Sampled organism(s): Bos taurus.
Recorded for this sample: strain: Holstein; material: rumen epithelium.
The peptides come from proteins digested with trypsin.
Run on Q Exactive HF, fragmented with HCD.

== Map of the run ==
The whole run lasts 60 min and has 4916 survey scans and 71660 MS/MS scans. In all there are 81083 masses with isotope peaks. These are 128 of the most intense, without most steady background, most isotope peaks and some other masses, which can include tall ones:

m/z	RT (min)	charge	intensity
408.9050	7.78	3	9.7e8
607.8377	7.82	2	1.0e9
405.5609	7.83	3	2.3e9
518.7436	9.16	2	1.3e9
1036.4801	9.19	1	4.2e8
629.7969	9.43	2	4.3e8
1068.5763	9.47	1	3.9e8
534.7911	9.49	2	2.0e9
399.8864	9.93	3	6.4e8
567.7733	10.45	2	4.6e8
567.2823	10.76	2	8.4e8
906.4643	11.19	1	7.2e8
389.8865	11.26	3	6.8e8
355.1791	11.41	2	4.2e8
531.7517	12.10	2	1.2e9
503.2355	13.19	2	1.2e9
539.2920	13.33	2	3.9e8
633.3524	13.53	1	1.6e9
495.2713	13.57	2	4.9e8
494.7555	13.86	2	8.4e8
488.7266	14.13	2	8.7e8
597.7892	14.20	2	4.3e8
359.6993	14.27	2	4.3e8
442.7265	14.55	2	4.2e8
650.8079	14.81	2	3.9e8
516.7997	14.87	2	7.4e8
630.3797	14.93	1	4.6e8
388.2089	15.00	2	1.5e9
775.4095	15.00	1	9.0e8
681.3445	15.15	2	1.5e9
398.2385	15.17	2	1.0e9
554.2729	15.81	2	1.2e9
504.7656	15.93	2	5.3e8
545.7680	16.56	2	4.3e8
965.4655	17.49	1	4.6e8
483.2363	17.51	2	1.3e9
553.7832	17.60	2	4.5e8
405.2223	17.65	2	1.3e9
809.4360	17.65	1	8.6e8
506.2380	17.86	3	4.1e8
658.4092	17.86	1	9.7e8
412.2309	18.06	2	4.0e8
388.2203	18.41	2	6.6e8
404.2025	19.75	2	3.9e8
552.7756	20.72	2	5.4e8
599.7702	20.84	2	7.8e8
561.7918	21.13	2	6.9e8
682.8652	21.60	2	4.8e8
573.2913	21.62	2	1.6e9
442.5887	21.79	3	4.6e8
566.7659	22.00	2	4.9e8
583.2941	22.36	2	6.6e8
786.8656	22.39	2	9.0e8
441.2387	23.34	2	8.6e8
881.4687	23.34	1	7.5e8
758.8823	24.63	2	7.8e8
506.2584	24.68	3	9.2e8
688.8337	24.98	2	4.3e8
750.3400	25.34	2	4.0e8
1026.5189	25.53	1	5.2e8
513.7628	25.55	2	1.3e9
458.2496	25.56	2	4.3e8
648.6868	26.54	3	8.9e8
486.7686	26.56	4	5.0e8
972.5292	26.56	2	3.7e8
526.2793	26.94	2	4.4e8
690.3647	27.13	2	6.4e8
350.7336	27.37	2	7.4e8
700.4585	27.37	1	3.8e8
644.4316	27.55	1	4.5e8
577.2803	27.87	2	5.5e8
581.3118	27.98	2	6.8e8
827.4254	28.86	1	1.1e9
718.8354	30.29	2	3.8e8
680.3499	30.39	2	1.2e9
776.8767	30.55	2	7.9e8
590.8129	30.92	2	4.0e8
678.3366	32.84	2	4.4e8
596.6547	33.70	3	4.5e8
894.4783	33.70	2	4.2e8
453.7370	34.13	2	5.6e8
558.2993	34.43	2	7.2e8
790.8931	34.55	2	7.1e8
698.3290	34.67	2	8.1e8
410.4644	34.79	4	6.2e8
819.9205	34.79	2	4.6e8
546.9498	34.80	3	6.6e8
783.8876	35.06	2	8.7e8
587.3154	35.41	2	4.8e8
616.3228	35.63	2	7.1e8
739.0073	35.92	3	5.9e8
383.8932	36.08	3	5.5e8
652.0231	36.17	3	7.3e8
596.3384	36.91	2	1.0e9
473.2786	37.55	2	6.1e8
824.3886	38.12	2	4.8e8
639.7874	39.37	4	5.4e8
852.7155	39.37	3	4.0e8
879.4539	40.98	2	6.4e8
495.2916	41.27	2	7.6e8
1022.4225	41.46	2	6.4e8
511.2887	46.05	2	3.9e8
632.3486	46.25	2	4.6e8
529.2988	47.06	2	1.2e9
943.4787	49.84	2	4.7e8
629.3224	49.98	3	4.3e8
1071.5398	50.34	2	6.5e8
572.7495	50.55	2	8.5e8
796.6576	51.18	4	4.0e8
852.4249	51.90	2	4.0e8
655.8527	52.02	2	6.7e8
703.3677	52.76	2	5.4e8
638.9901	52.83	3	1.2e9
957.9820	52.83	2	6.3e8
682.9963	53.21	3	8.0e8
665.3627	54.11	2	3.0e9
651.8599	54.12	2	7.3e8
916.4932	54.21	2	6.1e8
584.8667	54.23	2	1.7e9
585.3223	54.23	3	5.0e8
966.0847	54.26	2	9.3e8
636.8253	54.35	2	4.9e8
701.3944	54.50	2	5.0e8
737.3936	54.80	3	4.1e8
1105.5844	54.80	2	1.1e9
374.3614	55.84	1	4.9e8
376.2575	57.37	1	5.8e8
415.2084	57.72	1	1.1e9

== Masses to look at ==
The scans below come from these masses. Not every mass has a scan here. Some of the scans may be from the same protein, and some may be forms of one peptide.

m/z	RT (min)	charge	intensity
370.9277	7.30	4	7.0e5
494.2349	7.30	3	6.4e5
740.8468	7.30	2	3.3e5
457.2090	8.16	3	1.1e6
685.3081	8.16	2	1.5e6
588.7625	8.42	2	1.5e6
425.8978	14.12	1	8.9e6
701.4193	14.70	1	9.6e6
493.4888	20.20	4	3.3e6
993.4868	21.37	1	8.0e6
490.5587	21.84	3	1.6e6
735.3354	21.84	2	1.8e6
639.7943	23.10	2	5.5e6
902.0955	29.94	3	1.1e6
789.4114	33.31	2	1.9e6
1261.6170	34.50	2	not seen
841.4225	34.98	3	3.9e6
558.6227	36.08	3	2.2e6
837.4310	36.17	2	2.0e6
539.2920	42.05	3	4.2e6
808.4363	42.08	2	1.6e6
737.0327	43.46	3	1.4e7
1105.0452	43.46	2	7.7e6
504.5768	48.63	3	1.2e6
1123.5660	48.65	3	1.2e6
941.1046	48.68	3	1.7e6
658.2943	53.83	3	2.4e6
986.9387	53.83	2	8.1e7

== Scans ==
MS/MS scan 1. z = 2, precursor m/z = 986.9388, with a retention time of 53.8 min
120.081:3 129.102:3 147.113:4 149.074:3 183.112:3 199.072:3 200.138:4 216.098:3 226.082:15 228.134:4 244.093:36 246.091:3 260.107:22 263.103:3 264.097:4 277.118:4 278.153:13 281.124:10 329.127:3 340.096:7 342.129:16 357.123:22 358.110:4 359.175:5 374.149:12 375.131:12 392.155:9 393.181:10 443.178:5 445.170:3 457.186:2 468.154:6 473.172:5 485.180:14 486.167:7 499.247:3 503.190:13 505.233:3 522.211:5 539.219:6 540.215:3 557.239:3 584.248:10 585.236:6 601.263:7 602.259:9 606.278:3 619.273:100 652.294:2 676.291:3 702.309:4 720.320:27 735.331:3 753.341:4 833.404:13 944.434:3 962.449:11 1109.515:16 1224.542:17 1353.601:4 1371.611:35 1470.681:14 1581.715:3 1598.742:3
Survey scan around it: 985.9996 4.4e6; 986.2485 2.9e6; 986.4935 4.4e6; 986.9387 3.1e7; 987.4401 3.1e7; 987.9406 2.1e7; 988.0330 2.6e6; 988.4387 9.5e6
Identified fragments: 147.113: y1 | 278.153: y2 | 393.181: y3 | 619.273: y5 | 720.320: y6 | 833.404: y7 | 962.449: y8 | 1109.515: y9 | 1224.542: y10 | 1371.611: y11 | 1470.681: y12 | 1598.742: y13 | 244.093: b2 | 375.131: b3 | 503.190: b4 | 602.259: b5 | 129.102: y1-H2O | 601.263: y5-H2O | 702.309: y6-H2O | 944.434: y8-H2O | 1353.601: y11-H2O | 1581.715: y13-NH3 | 226.082: b2-H2O | 357.123: b3-H2O | 358.110: b3-NH3 | 485.180: b4-H2O | 486.167: b4-NH3 | 584.248: b5-H2O | 585.236: b5-NH3 | 216.098: a2 | 200.138: internal QV-CO | 228.134: internal QV | 246.091: internal NM | 260.107: internal MQ | 263.103: internal FD | 277.118: internal FE | 342.129: internal PED | 359.175: internal MQV | 374.149: internal NMQ | 443.178: internal TPED | 473.172: internal PEDM | 120.081: immonium F
Call: ENMQVFDFELTPEDMK
Match probability: 99%
Lower-ranked matches: none found
Protein: Aldo-keto reductase family 1 member C4 (LOC782061, G3X7D7)

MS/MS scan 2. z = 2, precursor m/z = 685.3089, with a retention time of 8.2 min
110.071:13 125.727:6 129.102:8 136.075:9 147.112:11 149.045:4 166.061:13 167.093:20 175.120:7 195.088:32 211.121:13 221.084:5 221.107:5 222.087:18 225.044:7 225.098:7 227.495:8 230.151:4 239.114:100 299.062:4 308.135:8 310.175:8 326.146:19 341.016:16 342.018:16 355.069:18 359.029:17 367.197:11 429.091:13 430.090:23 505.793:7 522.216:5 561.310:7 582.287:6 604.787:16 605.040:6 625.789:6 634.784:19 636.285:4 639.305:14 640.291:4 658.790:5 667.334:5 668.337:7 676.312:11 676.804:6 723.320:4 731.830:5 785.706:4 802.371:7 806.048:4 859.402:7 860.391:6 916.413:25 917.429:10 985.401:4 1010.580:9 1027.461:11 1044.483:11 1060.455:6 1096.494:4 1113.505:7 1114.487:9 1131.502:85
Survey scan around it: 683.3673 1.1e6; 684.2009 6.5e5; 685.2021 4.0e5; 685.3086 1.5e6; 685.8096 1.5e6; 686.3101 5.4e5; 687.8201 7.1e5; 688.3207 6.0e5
Identified fragments: 147.112: y1 | 310.175: y2 | 367.197: y3 | 582.287: y5 | 639.305: y6 | 802.371: y7 | 859.402: y8 | 916.413: y9 | 1044.483: y10 | 1131.502: y11 | 634.784: y12++ | 239.114: b2 | 326.146: b3 | 1060.455: b11 | 129.102: y1-H2O | 1113.505: y11-H2O | 1114.487: y11-NH3 | 308.135: b3-H2O | 985.401: b10-H2O | 522.216: b11-NH3++ | 211.121: a2 | 676.312: prec-H2O++ | 676.804: prec-NH3++ | 225.098: internal HS | 110.071: immonium H | 136.075: immonium Y
Call: THSQGGYGSQGYK
Match probability: 99%
Lower-ranked matches: none found
Protein: Phenylalanine--tRNA ligase alpha subunit (FARSA, A7MBD4)

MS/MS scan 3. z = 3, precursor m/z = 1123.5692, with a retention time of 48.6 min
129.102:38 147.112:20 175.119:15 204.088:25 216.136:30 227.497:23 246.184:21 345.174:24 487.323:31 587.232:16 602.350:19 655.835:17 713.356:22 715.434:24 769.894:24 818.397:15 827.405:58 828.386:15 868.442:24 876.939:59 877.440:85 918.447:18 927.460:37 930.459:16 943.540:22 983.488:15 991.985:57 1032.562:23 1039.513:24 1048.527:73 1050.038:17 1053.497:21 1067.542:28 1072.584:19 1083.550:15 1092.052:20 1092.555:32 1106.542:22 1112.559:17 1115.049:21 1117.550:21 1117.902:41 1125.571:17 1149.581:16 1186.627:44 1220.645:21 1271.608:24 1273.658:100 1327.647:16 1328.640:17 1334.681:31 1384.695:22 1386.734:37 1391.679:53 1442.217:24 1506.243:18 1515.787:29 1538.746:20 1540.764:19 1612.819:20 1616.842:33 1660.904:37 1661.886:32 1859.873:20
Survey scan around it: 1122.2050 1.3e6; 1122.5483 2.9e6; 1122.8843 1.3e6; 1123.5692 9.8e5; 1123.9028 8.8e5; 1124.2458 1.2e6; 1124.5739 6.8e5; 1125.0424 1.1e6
Identified fragments: 147.112: y1 | 246.184: y2 | 487.323: y4 | 602.350: y5 | 715.434: y6 | 943.540: y8 | 1072.584: y9 | 1186.627: y10 | 1273.658: y11 | 1386.734: y12 | 1515.787: y13 | 1616.842: y14 | 345.174: b3 | 1067.542: b9 | 655.835: b11++ | 713.356: b12++ | 769.894: b13++ | 827.405: b14++ | 876.939: b15++ | 927.460: b16++ | 991.985: b17++ | 1048.527: b18++ | 1092.052: b19++ | 1327.647: b23++ | 129.102: y1-H2O | 1391.679: y24-NH3++ | 818.397: b14-H2O++ | 918.447: b16-H2O++ | 1039.513: b18-H2O++ | 1117.550: prec-H2O+++ | 1117.902: prec-NH3+++ | 877.440: b15++ 13C | 1092.555: b19++ 13C
Call: KTDKPRPEDKDDLDVTELSNEDLLDQLVK
Match probability: 99%
Lower-ranked matches: none found
Protein: Thymopoietin (TMPO, F1MCA8)

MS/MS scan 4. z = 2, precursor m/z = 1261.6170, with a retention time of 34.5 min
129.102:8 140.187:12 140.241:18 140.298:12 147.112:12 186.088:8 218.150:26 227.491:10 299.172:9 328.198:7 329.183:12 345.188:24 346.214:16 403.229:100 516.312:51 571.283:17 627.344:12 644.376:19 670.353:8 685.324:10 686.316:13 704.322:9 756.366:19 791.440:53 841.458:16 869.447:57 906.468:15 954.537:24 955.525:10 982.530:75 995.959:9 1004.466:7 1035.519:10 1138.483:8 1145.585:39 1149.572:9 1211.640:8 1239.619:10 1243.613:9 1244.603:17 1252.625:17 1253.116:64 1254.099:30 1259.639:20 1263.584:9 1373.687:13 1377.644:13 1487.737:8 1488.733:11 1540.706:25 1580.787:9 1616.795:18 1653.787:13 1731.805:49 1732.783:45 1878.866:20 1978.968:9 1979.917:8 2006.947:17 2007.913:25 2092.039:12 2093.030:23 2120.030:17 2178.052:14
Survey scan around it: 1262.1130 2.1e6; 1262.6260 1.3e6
Identified fragments: 147.112: y1 | 218.150: y2 | 346.214: y3 | 403.229: y4 | 516.312: y5 | 644.376: y6 | 791.440: y7 | 906.468: y8 | 1035.519: y9 | 1149.572: y10 | 1263.584: y11 | 1377.644: y12 | 1540.706: y13 | 1653.787: y14 | 2178.052: y19 | 345.188: b3 | 571.283: b5 | 685.324: b6 | 756.366: b7 | 869.447: b8 | 982.530: b9 | 1145.585: b10 | 1259.639: b11 | 1373.687: b12 | 1487.737: b13 | 1616.795: b14 | 1731.805: b15 | 1878.866: b16 | 2006.947: b17 | 2120.030: b18 | 129.102: y1-H2O | 328.198: y3-H2O | 329.183: y3-NH3 | 627.344: y6-NH3 | 841.458: a8 | 954.537: a9 | 1252.625: prec-H2O++ | 1253.116: prec-NH3++ | 186.088: internal NA | 299.172: internal NAI | 1488.733: b13 13C
Call: TSRPENAIIYNNNEDFQIGQAK
Match probability: 99%
Lower-ranked matches: none found
Protein: a variant or close relative of Transketolase (TKT, Q6B855)

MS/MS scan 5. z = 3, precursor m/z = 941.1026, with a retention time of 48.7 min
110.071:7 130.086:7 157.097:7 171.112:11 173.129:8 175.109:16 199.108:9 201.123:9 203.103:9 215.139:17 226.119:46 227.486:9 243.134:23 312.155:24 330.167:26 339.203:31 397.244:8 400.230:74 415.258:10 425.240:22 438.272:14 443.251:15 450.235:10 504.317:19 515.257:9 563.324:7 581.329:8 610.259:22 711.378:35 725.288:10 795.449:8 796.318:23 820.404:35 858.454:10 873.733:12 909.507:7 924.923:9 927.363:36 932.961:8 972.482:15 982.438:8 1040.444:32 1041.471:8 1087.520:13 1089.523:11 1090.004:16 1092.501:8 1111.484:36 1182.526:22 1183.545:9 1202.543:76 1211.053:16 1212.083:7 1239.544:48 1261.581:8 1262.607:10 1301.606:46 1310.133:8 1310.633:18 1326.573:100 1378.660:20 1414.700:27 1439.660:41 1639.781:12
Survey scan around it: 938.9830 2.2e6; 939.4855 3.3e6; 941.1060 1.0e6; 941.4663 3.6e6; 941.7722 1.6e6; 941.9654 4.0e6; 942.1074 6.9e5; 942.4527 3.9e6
Identified fragments: 504.317: y4 | 795.449: y7 | 909.507: y8 | 982.438: y17++ | 1089.523: y19++ | 1182.526: y20++ | 1211.053: y21++ | 1261.581: y22++ | 873.733: y23+++ | 203.103: b2 | 130.086: y1-NH3 | 1202.543: y21-NH3++ | 1301.606: y23-NH3++ | 175.109: a2 | 110.071: immonium H
Call: TTPTGWTLDQC[Carbamidomethyl]IQTGVDNPGHPFIK with a calcium ion in place of two protons (+37.947 Da); the site is not settled
Match probability: 40%
Lower-ranked matches: another sequence or form, 60%
Protein: Creatine kinase U-type, mitochondrial (CKMT1, Q9TTK8), if the peptide is right

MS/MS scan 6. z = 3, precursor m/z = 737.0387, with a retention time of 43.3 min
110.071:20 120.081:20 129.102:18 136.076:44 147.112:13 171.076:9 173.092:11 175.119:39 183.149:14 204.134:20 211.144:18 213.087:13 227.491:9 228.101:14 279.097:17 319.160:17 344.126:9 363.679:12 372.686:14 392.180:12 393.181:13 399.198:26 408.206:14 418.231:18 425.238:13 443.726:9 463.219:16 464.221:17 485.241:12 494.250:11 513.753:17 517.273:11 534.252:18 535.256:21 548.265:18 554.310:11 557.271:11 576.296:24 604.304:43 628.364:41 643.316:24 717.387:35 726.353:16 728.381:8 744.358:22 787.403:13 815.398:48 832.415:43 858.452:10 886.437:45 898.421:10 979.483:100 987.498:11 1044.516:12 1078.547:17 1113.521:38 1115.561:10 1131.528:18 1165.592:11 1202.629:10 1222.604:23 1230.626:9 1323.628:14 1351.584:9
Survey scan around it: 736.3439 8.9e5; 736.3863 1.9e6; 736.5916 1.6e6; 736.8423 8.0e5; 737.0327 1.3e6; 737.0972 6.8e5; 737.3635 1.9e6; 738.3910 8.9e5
Identified fragments: 175.119: y1 | 517.273: y4 | 604.304: y5 | 717.387: y6 | 832.415: y7 | 979.483: y8 | 1078.547: y9 | 1165.592: y10 | 1222.604: y11 | 1323.628: y12 | 643.316: b7 | 744.358: b8 | 372.686: b8++ | 815.398: b9 | 408.206: b9++ | 886.437: b10 | 443.726: b10++ | 987.498: b11 | 494.250: b11++ | 1044.516: b12 | 1131.528: b13 | 1230.626: b14 | 726.353: b8-H2O | 363.679: b8-H2O++ | 399.198: b9-H2O++ | 485.241: b11-H2O++ | 513.753: b12-H2O++ | 1113.521: b13-H2O | 557.271: b13-H2O++ | 787.403: a9 | 173.092: internal TA | 463.219: internal FDIS | 120.081: immonium F
Call: RGTGGVDTAATGSVFDISNLDR
Match probability: 90%
Lower-ranked matches: none found
Protein: Creatine kinase U-type, mitochondrial (CKMT1, Q9TTK8)

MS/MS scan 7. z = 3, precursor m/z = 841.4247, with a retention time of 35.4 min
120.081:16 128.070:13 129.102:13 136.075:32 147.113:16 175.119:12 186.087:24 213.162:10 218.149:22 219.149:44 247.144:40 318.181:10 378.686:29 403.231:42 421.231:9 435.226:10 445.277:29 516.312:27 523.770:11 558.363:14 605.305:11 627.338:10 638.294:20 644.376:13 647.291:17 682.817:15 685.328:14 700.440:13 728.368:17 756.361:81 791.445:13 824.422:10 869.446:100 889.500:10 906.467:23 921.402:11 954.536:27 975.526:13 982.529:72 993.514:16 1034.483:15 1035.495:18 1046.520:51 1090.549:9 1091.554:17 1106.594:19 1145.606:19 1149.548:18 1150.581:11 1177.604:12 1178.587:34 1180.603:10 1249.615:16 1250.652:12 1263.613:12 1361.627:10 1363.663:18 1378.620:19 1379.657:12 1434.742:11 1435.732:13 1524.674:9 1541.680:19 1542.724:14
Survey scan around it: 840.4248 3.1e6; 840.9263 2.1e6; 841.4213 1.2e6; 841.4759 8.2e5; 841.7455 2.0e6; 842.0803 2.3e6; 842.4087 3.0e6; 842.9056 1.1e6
The same neutral mass as scan 4, in a different charge state. Shared peaks include that scan's y2, y4, y5, y6, y7, y8, y9 and y10.
Identified fragments: 147.113: y1 | 218.149: y2 | 403.231: y4 | 516.312: y5 | 644.376: y6 | 791.445: y7 | 906.467: y8 | 1035.495: y9 | 1149.548: y10 | 685.328: b6 | 756.361: b7 | 378.686: b7++ | 869.446: b8 | 435.226: b8++ | 982.529: b9 | 1145.606: b10 | 129.102: y1-H2O | 627.338: y6-NH3 | 728.368: a7 | 954.536: a9 | 186.087: internal NA | 120.081: immonium F | 136.075: immonium Y
Call: TSRPENAIIYNNNEDFQIGQAK
Match probability: 90%
Lower-ranked matches: none found
Protein: a variant or close relative of Transketolase (TKT, Q6B855)
Another precursor seems to contribute: VFANASDSAC[Carbamidomethyl]VIGLQK [z=2] - 247.144: b2 | 318.181: b3 | 445.277: y4 | 558.363: y5 | 975.526: y9 | 1090.549: y10

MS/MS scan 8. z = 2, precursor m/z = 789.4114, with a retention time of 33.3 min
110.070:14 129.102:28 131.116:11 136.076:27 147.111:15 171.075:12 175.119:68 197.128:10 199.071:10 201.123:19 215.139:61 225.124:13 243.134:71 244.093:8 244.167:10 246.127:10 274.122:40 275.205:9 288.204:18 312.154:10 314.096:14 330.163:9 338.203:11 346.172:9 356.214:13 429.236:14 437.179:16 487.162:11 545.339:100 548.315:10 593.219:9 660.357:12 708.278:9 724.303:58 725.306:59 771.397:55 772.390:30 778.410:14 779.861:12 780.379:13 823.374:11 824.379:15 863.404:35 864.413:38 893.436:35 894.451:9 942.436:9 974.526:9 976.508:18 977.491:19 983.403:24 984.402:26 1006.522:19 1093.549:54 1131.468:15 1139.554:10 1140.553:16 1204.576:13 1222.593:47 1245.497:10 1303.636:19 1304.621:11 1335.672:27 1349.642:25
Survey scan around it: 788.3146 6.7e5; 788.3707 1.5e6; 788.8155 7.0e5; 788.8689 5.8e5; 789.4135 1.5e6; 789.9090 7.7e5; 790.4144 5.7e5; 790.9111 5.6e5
Identified fragments: 147.111: y1 | 275.205: y2 | 548.315: y4 | 778.410: y6 | 893.436: y7 | 1006.522: y8 | 1093.549: y9 | 1222.593: y10 | 1335.672: y11 | 243.134: b2 | 356.214: b3 | 129.102: y1-H2O | 1204.576: y10-H2O | 225.124: b2-H2O | 338.203: b3-H2O | 215.139: a2 | 312.154: internal LES-H2O | 330.163: internal LES
Call: ELLESLDTEC[Carbamidomethyl]IKK
Match probability: 99%
Lower-ranked matches: none found
Protein: Short palate, lung and nasal epithelium carcinoma-associated protein 2A (SPLUNC2A, P79124)
Another precursor seems to contribute: DSENFC[Carbamidomethyl]VPC[Carbamidomethyl]YER [z=2] - 175.119: y1 | 593.219: b5 | 724.303: y5 | 823.374: y6 | 983.403: y7

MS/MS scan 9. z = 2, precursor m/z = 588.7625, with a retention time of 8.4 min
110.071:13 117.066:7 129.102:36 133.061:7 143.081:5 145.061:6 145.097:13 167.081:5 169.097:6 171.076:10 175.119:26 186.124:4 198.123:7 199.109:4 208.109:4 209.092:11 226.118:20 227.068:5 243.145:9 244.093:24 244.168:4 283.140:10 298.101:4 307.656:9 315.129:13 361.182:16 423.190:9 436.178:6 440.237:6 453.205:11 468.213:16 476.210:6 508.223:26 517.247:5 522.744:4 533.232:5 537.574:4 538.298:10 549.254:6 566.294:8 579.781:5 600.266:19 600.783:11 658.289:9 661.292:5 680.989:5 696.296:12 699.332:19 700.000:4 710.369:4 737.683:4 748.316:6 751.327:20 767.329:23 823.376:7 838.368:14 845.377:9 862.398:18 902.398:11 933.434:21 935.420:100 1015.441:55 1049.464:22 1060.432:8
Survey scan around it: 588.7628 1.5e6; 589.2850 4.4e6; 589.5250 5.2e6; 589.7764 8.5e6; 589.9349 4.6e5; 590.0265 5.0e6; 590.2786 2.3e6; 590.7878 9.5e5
Identified fragments: 175.119: y1 | 440.237: y3 | 600.266: y4 | 699.332: y5 | 862.398: y6 | 933.434: y7 | 244.093: b2 | 315.129: b3 | 845.377: y6-NH3 | 423.190: y6-NH3++ | 227.068: b2-NH3 | 298.101: b3-NH3 | 110.071: immonium H
Call: DQAYVC[Carbamidomethyl]HQR
Match probability: 99%
Lower-ranked matches: none found
Protein: Glutamine--tRNA ligase (QARS1, Q3MHH4)

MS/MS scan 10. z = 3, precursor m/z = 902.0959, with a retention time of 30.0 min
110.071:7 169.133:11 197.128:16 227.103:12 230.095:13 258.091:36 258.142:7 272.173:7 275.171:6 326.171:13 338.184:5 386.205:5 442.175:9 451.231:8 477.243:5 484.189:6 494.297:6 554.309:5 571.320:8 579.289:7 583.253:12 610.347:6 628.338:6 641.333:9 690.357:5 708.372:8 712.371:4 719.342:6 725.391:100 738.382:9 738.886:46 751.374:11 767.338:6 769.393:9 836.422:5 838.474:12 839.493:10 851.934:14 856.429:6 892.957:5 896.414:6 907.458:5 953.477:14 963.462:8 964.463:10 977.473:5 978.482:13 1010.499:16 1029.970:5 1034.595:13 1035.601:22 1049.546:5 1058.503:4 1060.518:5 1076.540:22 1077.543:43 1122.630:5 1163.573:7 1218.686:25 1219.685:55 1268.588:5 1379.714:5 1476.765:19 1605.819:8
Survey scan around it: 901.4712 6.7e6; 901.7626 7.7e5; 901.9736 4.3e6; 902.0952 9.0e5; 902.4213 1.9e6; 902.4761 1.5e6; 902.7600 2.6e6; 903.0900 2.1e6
Identified fragments: 451.231: y3 | 836.422: y7 | 907.458: y8 | 978.482: y9 | 1163.573: y11 | 338.184: b3 | 719.342: y6-H2O | 110.071: immonium H
Call: TVHQNSIYHC[Carbamidomethyl]ATQGQAAVAQSFER at M+1
Match probability: 75%
Lower-ranked matches: another sequence or form, 25%
Protein: Kynurenine aminotransferase 1 (KYAT1, A0AAA9TKC4), if the peptide is right

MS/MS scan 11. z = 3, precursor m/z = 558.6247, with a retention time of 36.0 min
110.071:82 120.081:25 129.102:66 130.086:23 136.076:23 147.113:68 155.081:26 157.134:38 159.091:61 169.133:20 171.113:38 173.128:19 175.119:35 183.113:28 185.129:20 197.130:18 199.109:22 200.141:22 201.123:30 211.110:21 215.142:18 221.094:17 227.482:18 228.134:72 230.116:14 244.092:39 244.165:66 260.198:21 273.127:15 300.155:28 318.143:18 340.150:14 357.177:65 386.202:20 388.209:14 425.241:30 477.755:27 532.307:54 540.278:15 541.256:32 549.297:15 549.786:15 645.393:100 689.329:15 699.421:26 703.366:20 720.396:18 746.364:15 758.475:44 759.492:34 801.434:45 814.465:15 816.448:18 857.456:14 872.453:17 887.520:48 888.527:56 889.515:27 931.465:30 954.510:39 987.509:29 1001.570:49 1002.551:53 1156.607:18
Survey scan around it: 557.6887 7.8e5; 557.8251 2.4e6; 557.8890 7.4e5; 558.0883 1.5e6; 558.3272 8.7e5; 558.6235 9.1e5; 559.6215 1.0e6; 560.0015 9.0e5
Identified fragments: 147.113: y1 | 260.198: y2 | 720.396: y6 | 857.456: y7 | 954.510: y8 | 477.755: y8++ | 1156.607: y10 | 199.109: b2 | 129.102: y1-H2O | 130.086: y1-NH3 | 703.366: y6-NH3 | 171.113: a2 | 228.134: a3 | 300.155: internal TTP | 318.143: internal PGY | 110.071: immonium H | 136.076: immonium Y
Call: TPGYVTTPHTMDLLK
Match probability: 99%
Lower-ranked matches: none found
Protein: Glutamine--tRNA ligase (QARS1, Q3MHH4)
Another precursor seems to contribute: INEILSNALK [z=2] - 357.177: b3 | 532.307: y5 | 645.393: y6 | 758.475: y7 | 887.520: y8 | 1001.570: y9

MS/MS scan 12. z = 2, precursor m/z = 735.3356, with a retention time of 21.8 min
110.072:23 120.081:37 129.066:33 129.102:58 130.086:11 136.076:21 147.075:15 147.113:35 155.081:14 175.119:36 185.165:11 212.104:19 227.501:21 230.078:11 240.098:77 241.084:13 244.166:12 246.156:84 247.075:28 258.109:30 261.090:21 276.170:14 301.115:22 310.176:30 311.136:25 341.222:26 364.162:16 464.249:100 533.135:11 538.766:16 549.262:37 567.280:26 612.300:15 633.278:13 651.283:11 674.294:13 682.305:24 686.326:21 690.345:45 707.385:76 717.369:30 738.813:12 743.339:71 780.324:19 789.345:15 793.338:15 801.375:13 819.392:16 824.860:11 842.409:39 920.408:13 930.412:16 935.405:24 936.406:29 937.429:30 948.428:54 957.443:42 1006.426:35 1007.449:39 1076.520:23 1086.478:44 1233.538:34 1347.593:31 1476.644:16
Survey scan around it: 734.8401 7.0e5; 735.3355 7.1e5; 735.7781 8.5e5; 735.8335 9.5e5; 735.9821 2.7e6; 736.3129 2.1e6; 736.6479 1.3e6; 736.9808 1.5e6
Identified fragments: 147.113: y1 | 310.176: y2 | 464.249: y4 | 690.345: y6 | 819.392: y7 | 948.428: y8 | 1076.520: y9 | 538.766: y9++ | 612.300: y10++ | 247.075: b2 | 651.283: b5 | 780.324: b6 | 1006.426: b8 | 129.102: y1-H2O | 130.086: y1-NH3 | 801.375: y7-H2O | 930.412: y8-H2O | 633.278: b5-H2O | 120.081: immonium F | 136.076: immonium Y
Call: MDFKEEPEPGYK
Match probability: 99%
Lower-ranked matches: none found
Protein: Glutamine--tRNA ligase (QARS1, Q3MHH4)
Another precursor seems to contribute: EQAGGDATENFEDVGHSTDAR [z=3] - 175.119: y1 | 246.156: y2 | 258.109: b2 | 549.262: y5 | 686.326: y6 | 743.339: y7 | 842.409: y8 | 957.443: y9 | 1086.478: y10 | 1347.593: y12 | 1476.644: y13

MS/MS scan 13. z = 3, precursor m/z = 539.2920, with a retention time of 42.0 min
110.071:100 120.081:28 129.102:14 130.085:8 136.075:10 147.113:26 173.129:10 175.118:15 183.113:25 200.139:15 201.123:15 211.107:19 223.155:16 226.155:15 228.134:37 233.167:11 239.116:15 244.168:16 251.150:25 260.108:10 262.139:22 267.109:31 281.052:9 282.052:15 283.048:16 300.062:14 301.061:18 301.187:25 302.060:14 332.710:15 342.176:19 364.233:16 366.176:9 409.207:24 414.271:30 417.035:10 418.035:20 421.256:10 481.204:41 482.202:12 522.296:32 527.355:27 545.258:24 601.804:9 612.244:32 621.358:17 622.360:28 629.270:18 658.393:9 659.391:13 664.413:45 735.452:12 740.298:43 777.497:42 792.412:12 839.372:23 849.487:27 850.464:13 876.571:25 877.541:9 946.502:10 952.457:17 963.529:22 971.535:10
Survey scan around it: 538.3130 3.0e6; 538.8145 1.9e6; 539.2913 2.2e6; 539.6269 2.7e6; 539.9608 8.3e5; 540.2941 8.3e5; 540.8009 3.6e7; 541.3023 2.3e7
Identified fragments: 147.113: y1 | 244.168: y2 | 301.187: y3 | 414.271: y4 | 527.355: y5 | 664.413: y6 | 332.710: y6++ | 777.497: y7 | 876.571: y8 | 267.109: b2 | 366.176: b3 | 481.204: b4 | 612.244: b5 | 740.298: b6 | 839.372: b7 | 952.457: b8 | 545.258: b9++ | 601.804: b10++ | 129.102: y1-H2O | 130.085: y1-NH3 | 226.155: y2-H2O | 239.116: a2 | 223.155: internal LH-CO | 251.150: internal LH | 260.108: internal MQ | 364.233: internal LHL | 421.256: internal HLLG | 110.071: immonium H
Call: HEVDMQVLHLLGPK
Match probability: 99%
Lower-ranked matches: none found
Protein: Glutamine--tRNA ligase (QARS1, Q3MHH4)
Another precursor seems to contribute: LNNLVLFDK [z=2] - 228.134: b2 | 262.139: y2 | 342.176: b3 | 409.207: y3 | 522.296: y4 | 621.358: y5

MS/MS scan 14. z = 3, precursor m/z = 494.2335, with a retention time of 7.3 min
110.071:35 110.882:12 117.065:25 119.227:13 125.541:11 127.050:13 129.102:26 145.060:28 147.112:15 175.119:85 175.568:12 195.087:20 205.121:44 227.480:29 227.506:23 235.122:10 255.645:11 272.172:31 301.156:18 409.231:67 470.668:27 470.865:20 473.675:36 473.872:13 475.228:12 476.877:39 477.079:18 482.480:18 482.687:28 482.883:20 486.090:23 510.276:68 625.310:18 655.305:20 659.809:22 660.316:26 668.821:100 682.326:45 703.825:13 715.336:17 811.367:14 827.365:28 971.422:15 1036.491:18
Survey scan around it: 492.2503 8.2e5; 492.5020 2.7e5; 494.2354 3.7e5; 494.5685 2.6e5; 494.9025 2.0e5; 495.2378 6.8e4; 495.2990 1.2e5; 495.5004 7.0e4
Identified fragments: 175.119: y1 | 409.231: y3 | 205.121: y3++ | 510.276: y4 | 255.645: y4++ | 625.310: y5 | 682.326: y6 | 811.367: y7 | 1036.491: y10 | 668.821: y13++ | 475.228: y14+++ | 145.060: b2 | 971.422: b11 | 659.809: y13-H2O++ | 660.316: y13-NH3++ | 703.825: y14-NH3++ | 127.050: b2-H2O | 117.065: a2 | 235.122: internal PH | 110.071: immonium H
Call: GSGSRPGAEGDTPHR
Match probability: 99%
Lower-ranked matches: none found
Protein: DPYSL3 protein (DPYSL3, A7MBI5)

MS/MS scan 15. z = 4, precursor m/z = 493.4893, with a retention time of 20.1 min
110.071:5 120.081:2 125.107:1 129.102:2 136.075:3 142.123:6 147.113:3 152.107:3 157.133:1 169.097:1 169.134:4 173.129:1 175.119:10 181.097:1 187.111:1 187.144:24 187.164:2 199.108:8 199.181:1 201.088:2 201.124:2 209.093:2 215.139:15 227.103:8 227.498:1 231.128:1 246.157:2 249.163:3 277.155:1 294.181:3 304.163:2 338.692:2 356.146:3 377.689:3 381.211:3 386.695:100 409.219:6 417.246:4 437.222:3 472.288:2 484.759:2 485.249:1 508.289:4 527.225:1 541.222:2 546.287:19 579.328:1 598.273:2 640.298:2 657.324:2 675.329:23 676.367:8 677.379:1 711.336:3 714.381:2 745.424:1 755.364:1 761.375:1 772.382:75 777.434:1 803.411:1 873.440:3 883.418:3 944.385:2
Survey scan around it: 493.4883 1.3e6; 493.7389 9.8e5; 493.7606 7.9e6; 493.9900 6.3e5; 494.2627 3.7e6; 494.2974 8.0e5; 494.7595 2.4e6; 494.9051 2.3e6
Identified fragments: 175.119: y1 | 246.157: y2 | 409.219: y3 | 508.289: y4 | 579.328: y5 | 676.367: y6 | 338.692: y6++ | 777.434: y7 | 944.385: b8 | 541.222: b9++ | 110.071: immonium H | 136.075: immonium Y
Call: KHN[Deamidated]NC[Carbamidomethyl]MASHLTPAVYAR
Match probability: 45%
Lower-ranked matches: KHNN[Deamidated]C[Carbamidomethyl]MASHLTPAVYAR, 35%; another sequence or form, 20%
Too few site-determining ions to place the modification firmly.
Protein: Creatine kinase U-type, mitochondrial (CKMT1, Q9TTK8), if the peptide is right

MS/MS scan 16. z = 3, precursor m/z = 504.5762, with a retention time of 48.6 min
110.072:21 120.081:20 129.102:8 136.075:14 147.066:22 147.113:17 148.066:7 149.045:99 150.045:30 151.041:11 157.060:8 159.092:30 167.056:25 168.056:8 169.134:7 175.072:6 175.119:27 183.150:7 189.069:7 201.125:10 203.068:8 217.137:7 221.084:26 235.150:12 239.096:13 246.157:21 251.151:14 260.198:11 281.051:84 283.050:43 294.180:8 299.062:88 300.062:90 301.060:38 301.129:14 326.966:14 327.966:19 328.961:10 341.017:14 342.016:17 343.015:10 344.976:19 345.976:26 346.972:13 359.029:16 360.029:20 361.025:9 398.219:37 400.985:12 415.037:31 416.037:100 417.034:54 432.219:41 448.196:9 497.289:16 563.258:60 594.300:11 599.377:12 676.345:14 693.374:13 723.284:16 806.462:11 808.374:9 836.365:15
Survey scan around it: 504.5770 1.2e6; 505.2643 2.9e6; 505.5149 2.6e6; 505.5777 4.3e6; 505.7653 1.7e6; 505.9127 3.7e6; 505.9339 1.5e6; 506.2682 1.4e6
Identified fragments: 175.119: y1 | 246.157: y2 | 432.219: y4 | 563.258: y5 | 676.345: y6 | 301.129: b2 | 448.196: b3 | 723.284: b6 | 836.365: b7 | 808.374: a7 | 110.072: immonium H | 120.081: immonium F | 136.075: immonium Y
Call: YHFSMGLLMGEAR
Match probability: 99%
Lower-ranked matches: none found
Protein: Glutamine--tRNA ligase (QARS1, Q3MHH4)

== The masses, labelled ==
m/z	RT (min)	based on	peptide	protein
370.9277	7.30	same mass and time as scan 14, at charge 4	GSGSRPGAEGDTPHR	DPYSL3
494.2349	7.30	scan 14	GSGSRPGAEGDTPHR	DPYSL3
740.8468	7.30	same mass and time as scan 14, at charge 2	GSGSRPGAEGDTPHR	DPYSL3
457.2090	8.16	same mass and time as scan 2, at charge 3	THSQGGYGSQGYK	FARSA
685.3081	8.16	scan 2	THSQGGYGSQGYK	FARSA
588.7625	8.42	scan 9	DQAYVC[Carbamidomethyl]HQR	QARS1
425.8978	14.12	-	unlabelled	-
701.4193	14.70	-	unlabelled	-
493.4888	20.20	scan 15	KHN[Deamidated]NC[Carbamidomethyl]MASHLTPAVYAR (only a guess)	CKMT1, if the peptide is right
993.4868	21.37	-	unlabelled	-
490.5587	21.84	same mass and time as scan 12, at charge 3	MDFKEEPEPGYK	QARS1
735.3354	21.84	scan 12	MDFKEEPEPGYK	QARS1
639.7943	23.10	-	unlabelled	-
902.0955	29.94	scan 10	TVHQNSIYHC[Carbamidomethyl]ATQGQAAVAQSFER at M+1 (uncertain)	KYAT1, if the peptide is right
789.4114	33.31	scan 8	ELLESLDTEC[Carbamidomethyl]IKK	SPLUNC2A
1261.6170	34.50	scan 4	TSRPENAIIYNNNEDFQIGQAK	a variant or close relative of TKT
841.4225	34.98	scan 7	TSRPENAIIYNNNEDFQIGQAK	a variant or close relative of TKT
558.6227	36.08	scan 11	TPGYVTTPHTMDLLK	QARS1
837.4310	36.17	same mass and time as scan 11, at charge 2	TPGYVTTPHTMDLLK	QARS1
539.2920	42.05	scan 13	HEVDMQVLHLLGPK	QARS1
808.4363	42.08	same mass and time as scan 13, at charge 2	HEVDMQVLHLLGPK	QARS1
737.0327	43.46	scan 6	RGTGGVDTAATGSVFDISNLDR	CKMT1
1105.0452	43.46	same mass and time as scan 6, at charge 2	RGTGGVDTAATGSVFDISNLDR	CKMT1
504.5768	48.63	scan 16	YHFSMGLLMGEAR	QARS1
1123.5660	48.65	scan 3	KTDKPRPEDKDDLDVTELSNEDLLDQLVK	TMPO
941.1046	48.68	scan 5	TTPTGWTLDQC[Carbamidomethyl]IQTGVDNPGHPFIK with a calcium ion in place of two protons (+37.947 Da); the site is not settled (only a guess)	CKMT1, if the peptide is right
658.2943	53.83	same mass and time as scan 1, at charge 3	ENMQVFDFELTPEDMK	Aldo-keto reductase family 1 member C4 (G3X7D7)
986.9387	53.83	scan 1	ENMQVFDFELTPEDMK	Aldo-keto reductase family 1 member C4 (G3X7D7)

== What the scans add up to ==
- Scans 9, 11, 12, 13 and 16: 5 peptides of Glutamine--tRNA ligase (QARS1, Q3MHH4). These scans cover residues 142-154, 167-180, 240-254, 353-361 and 617-628 of its 775 residues.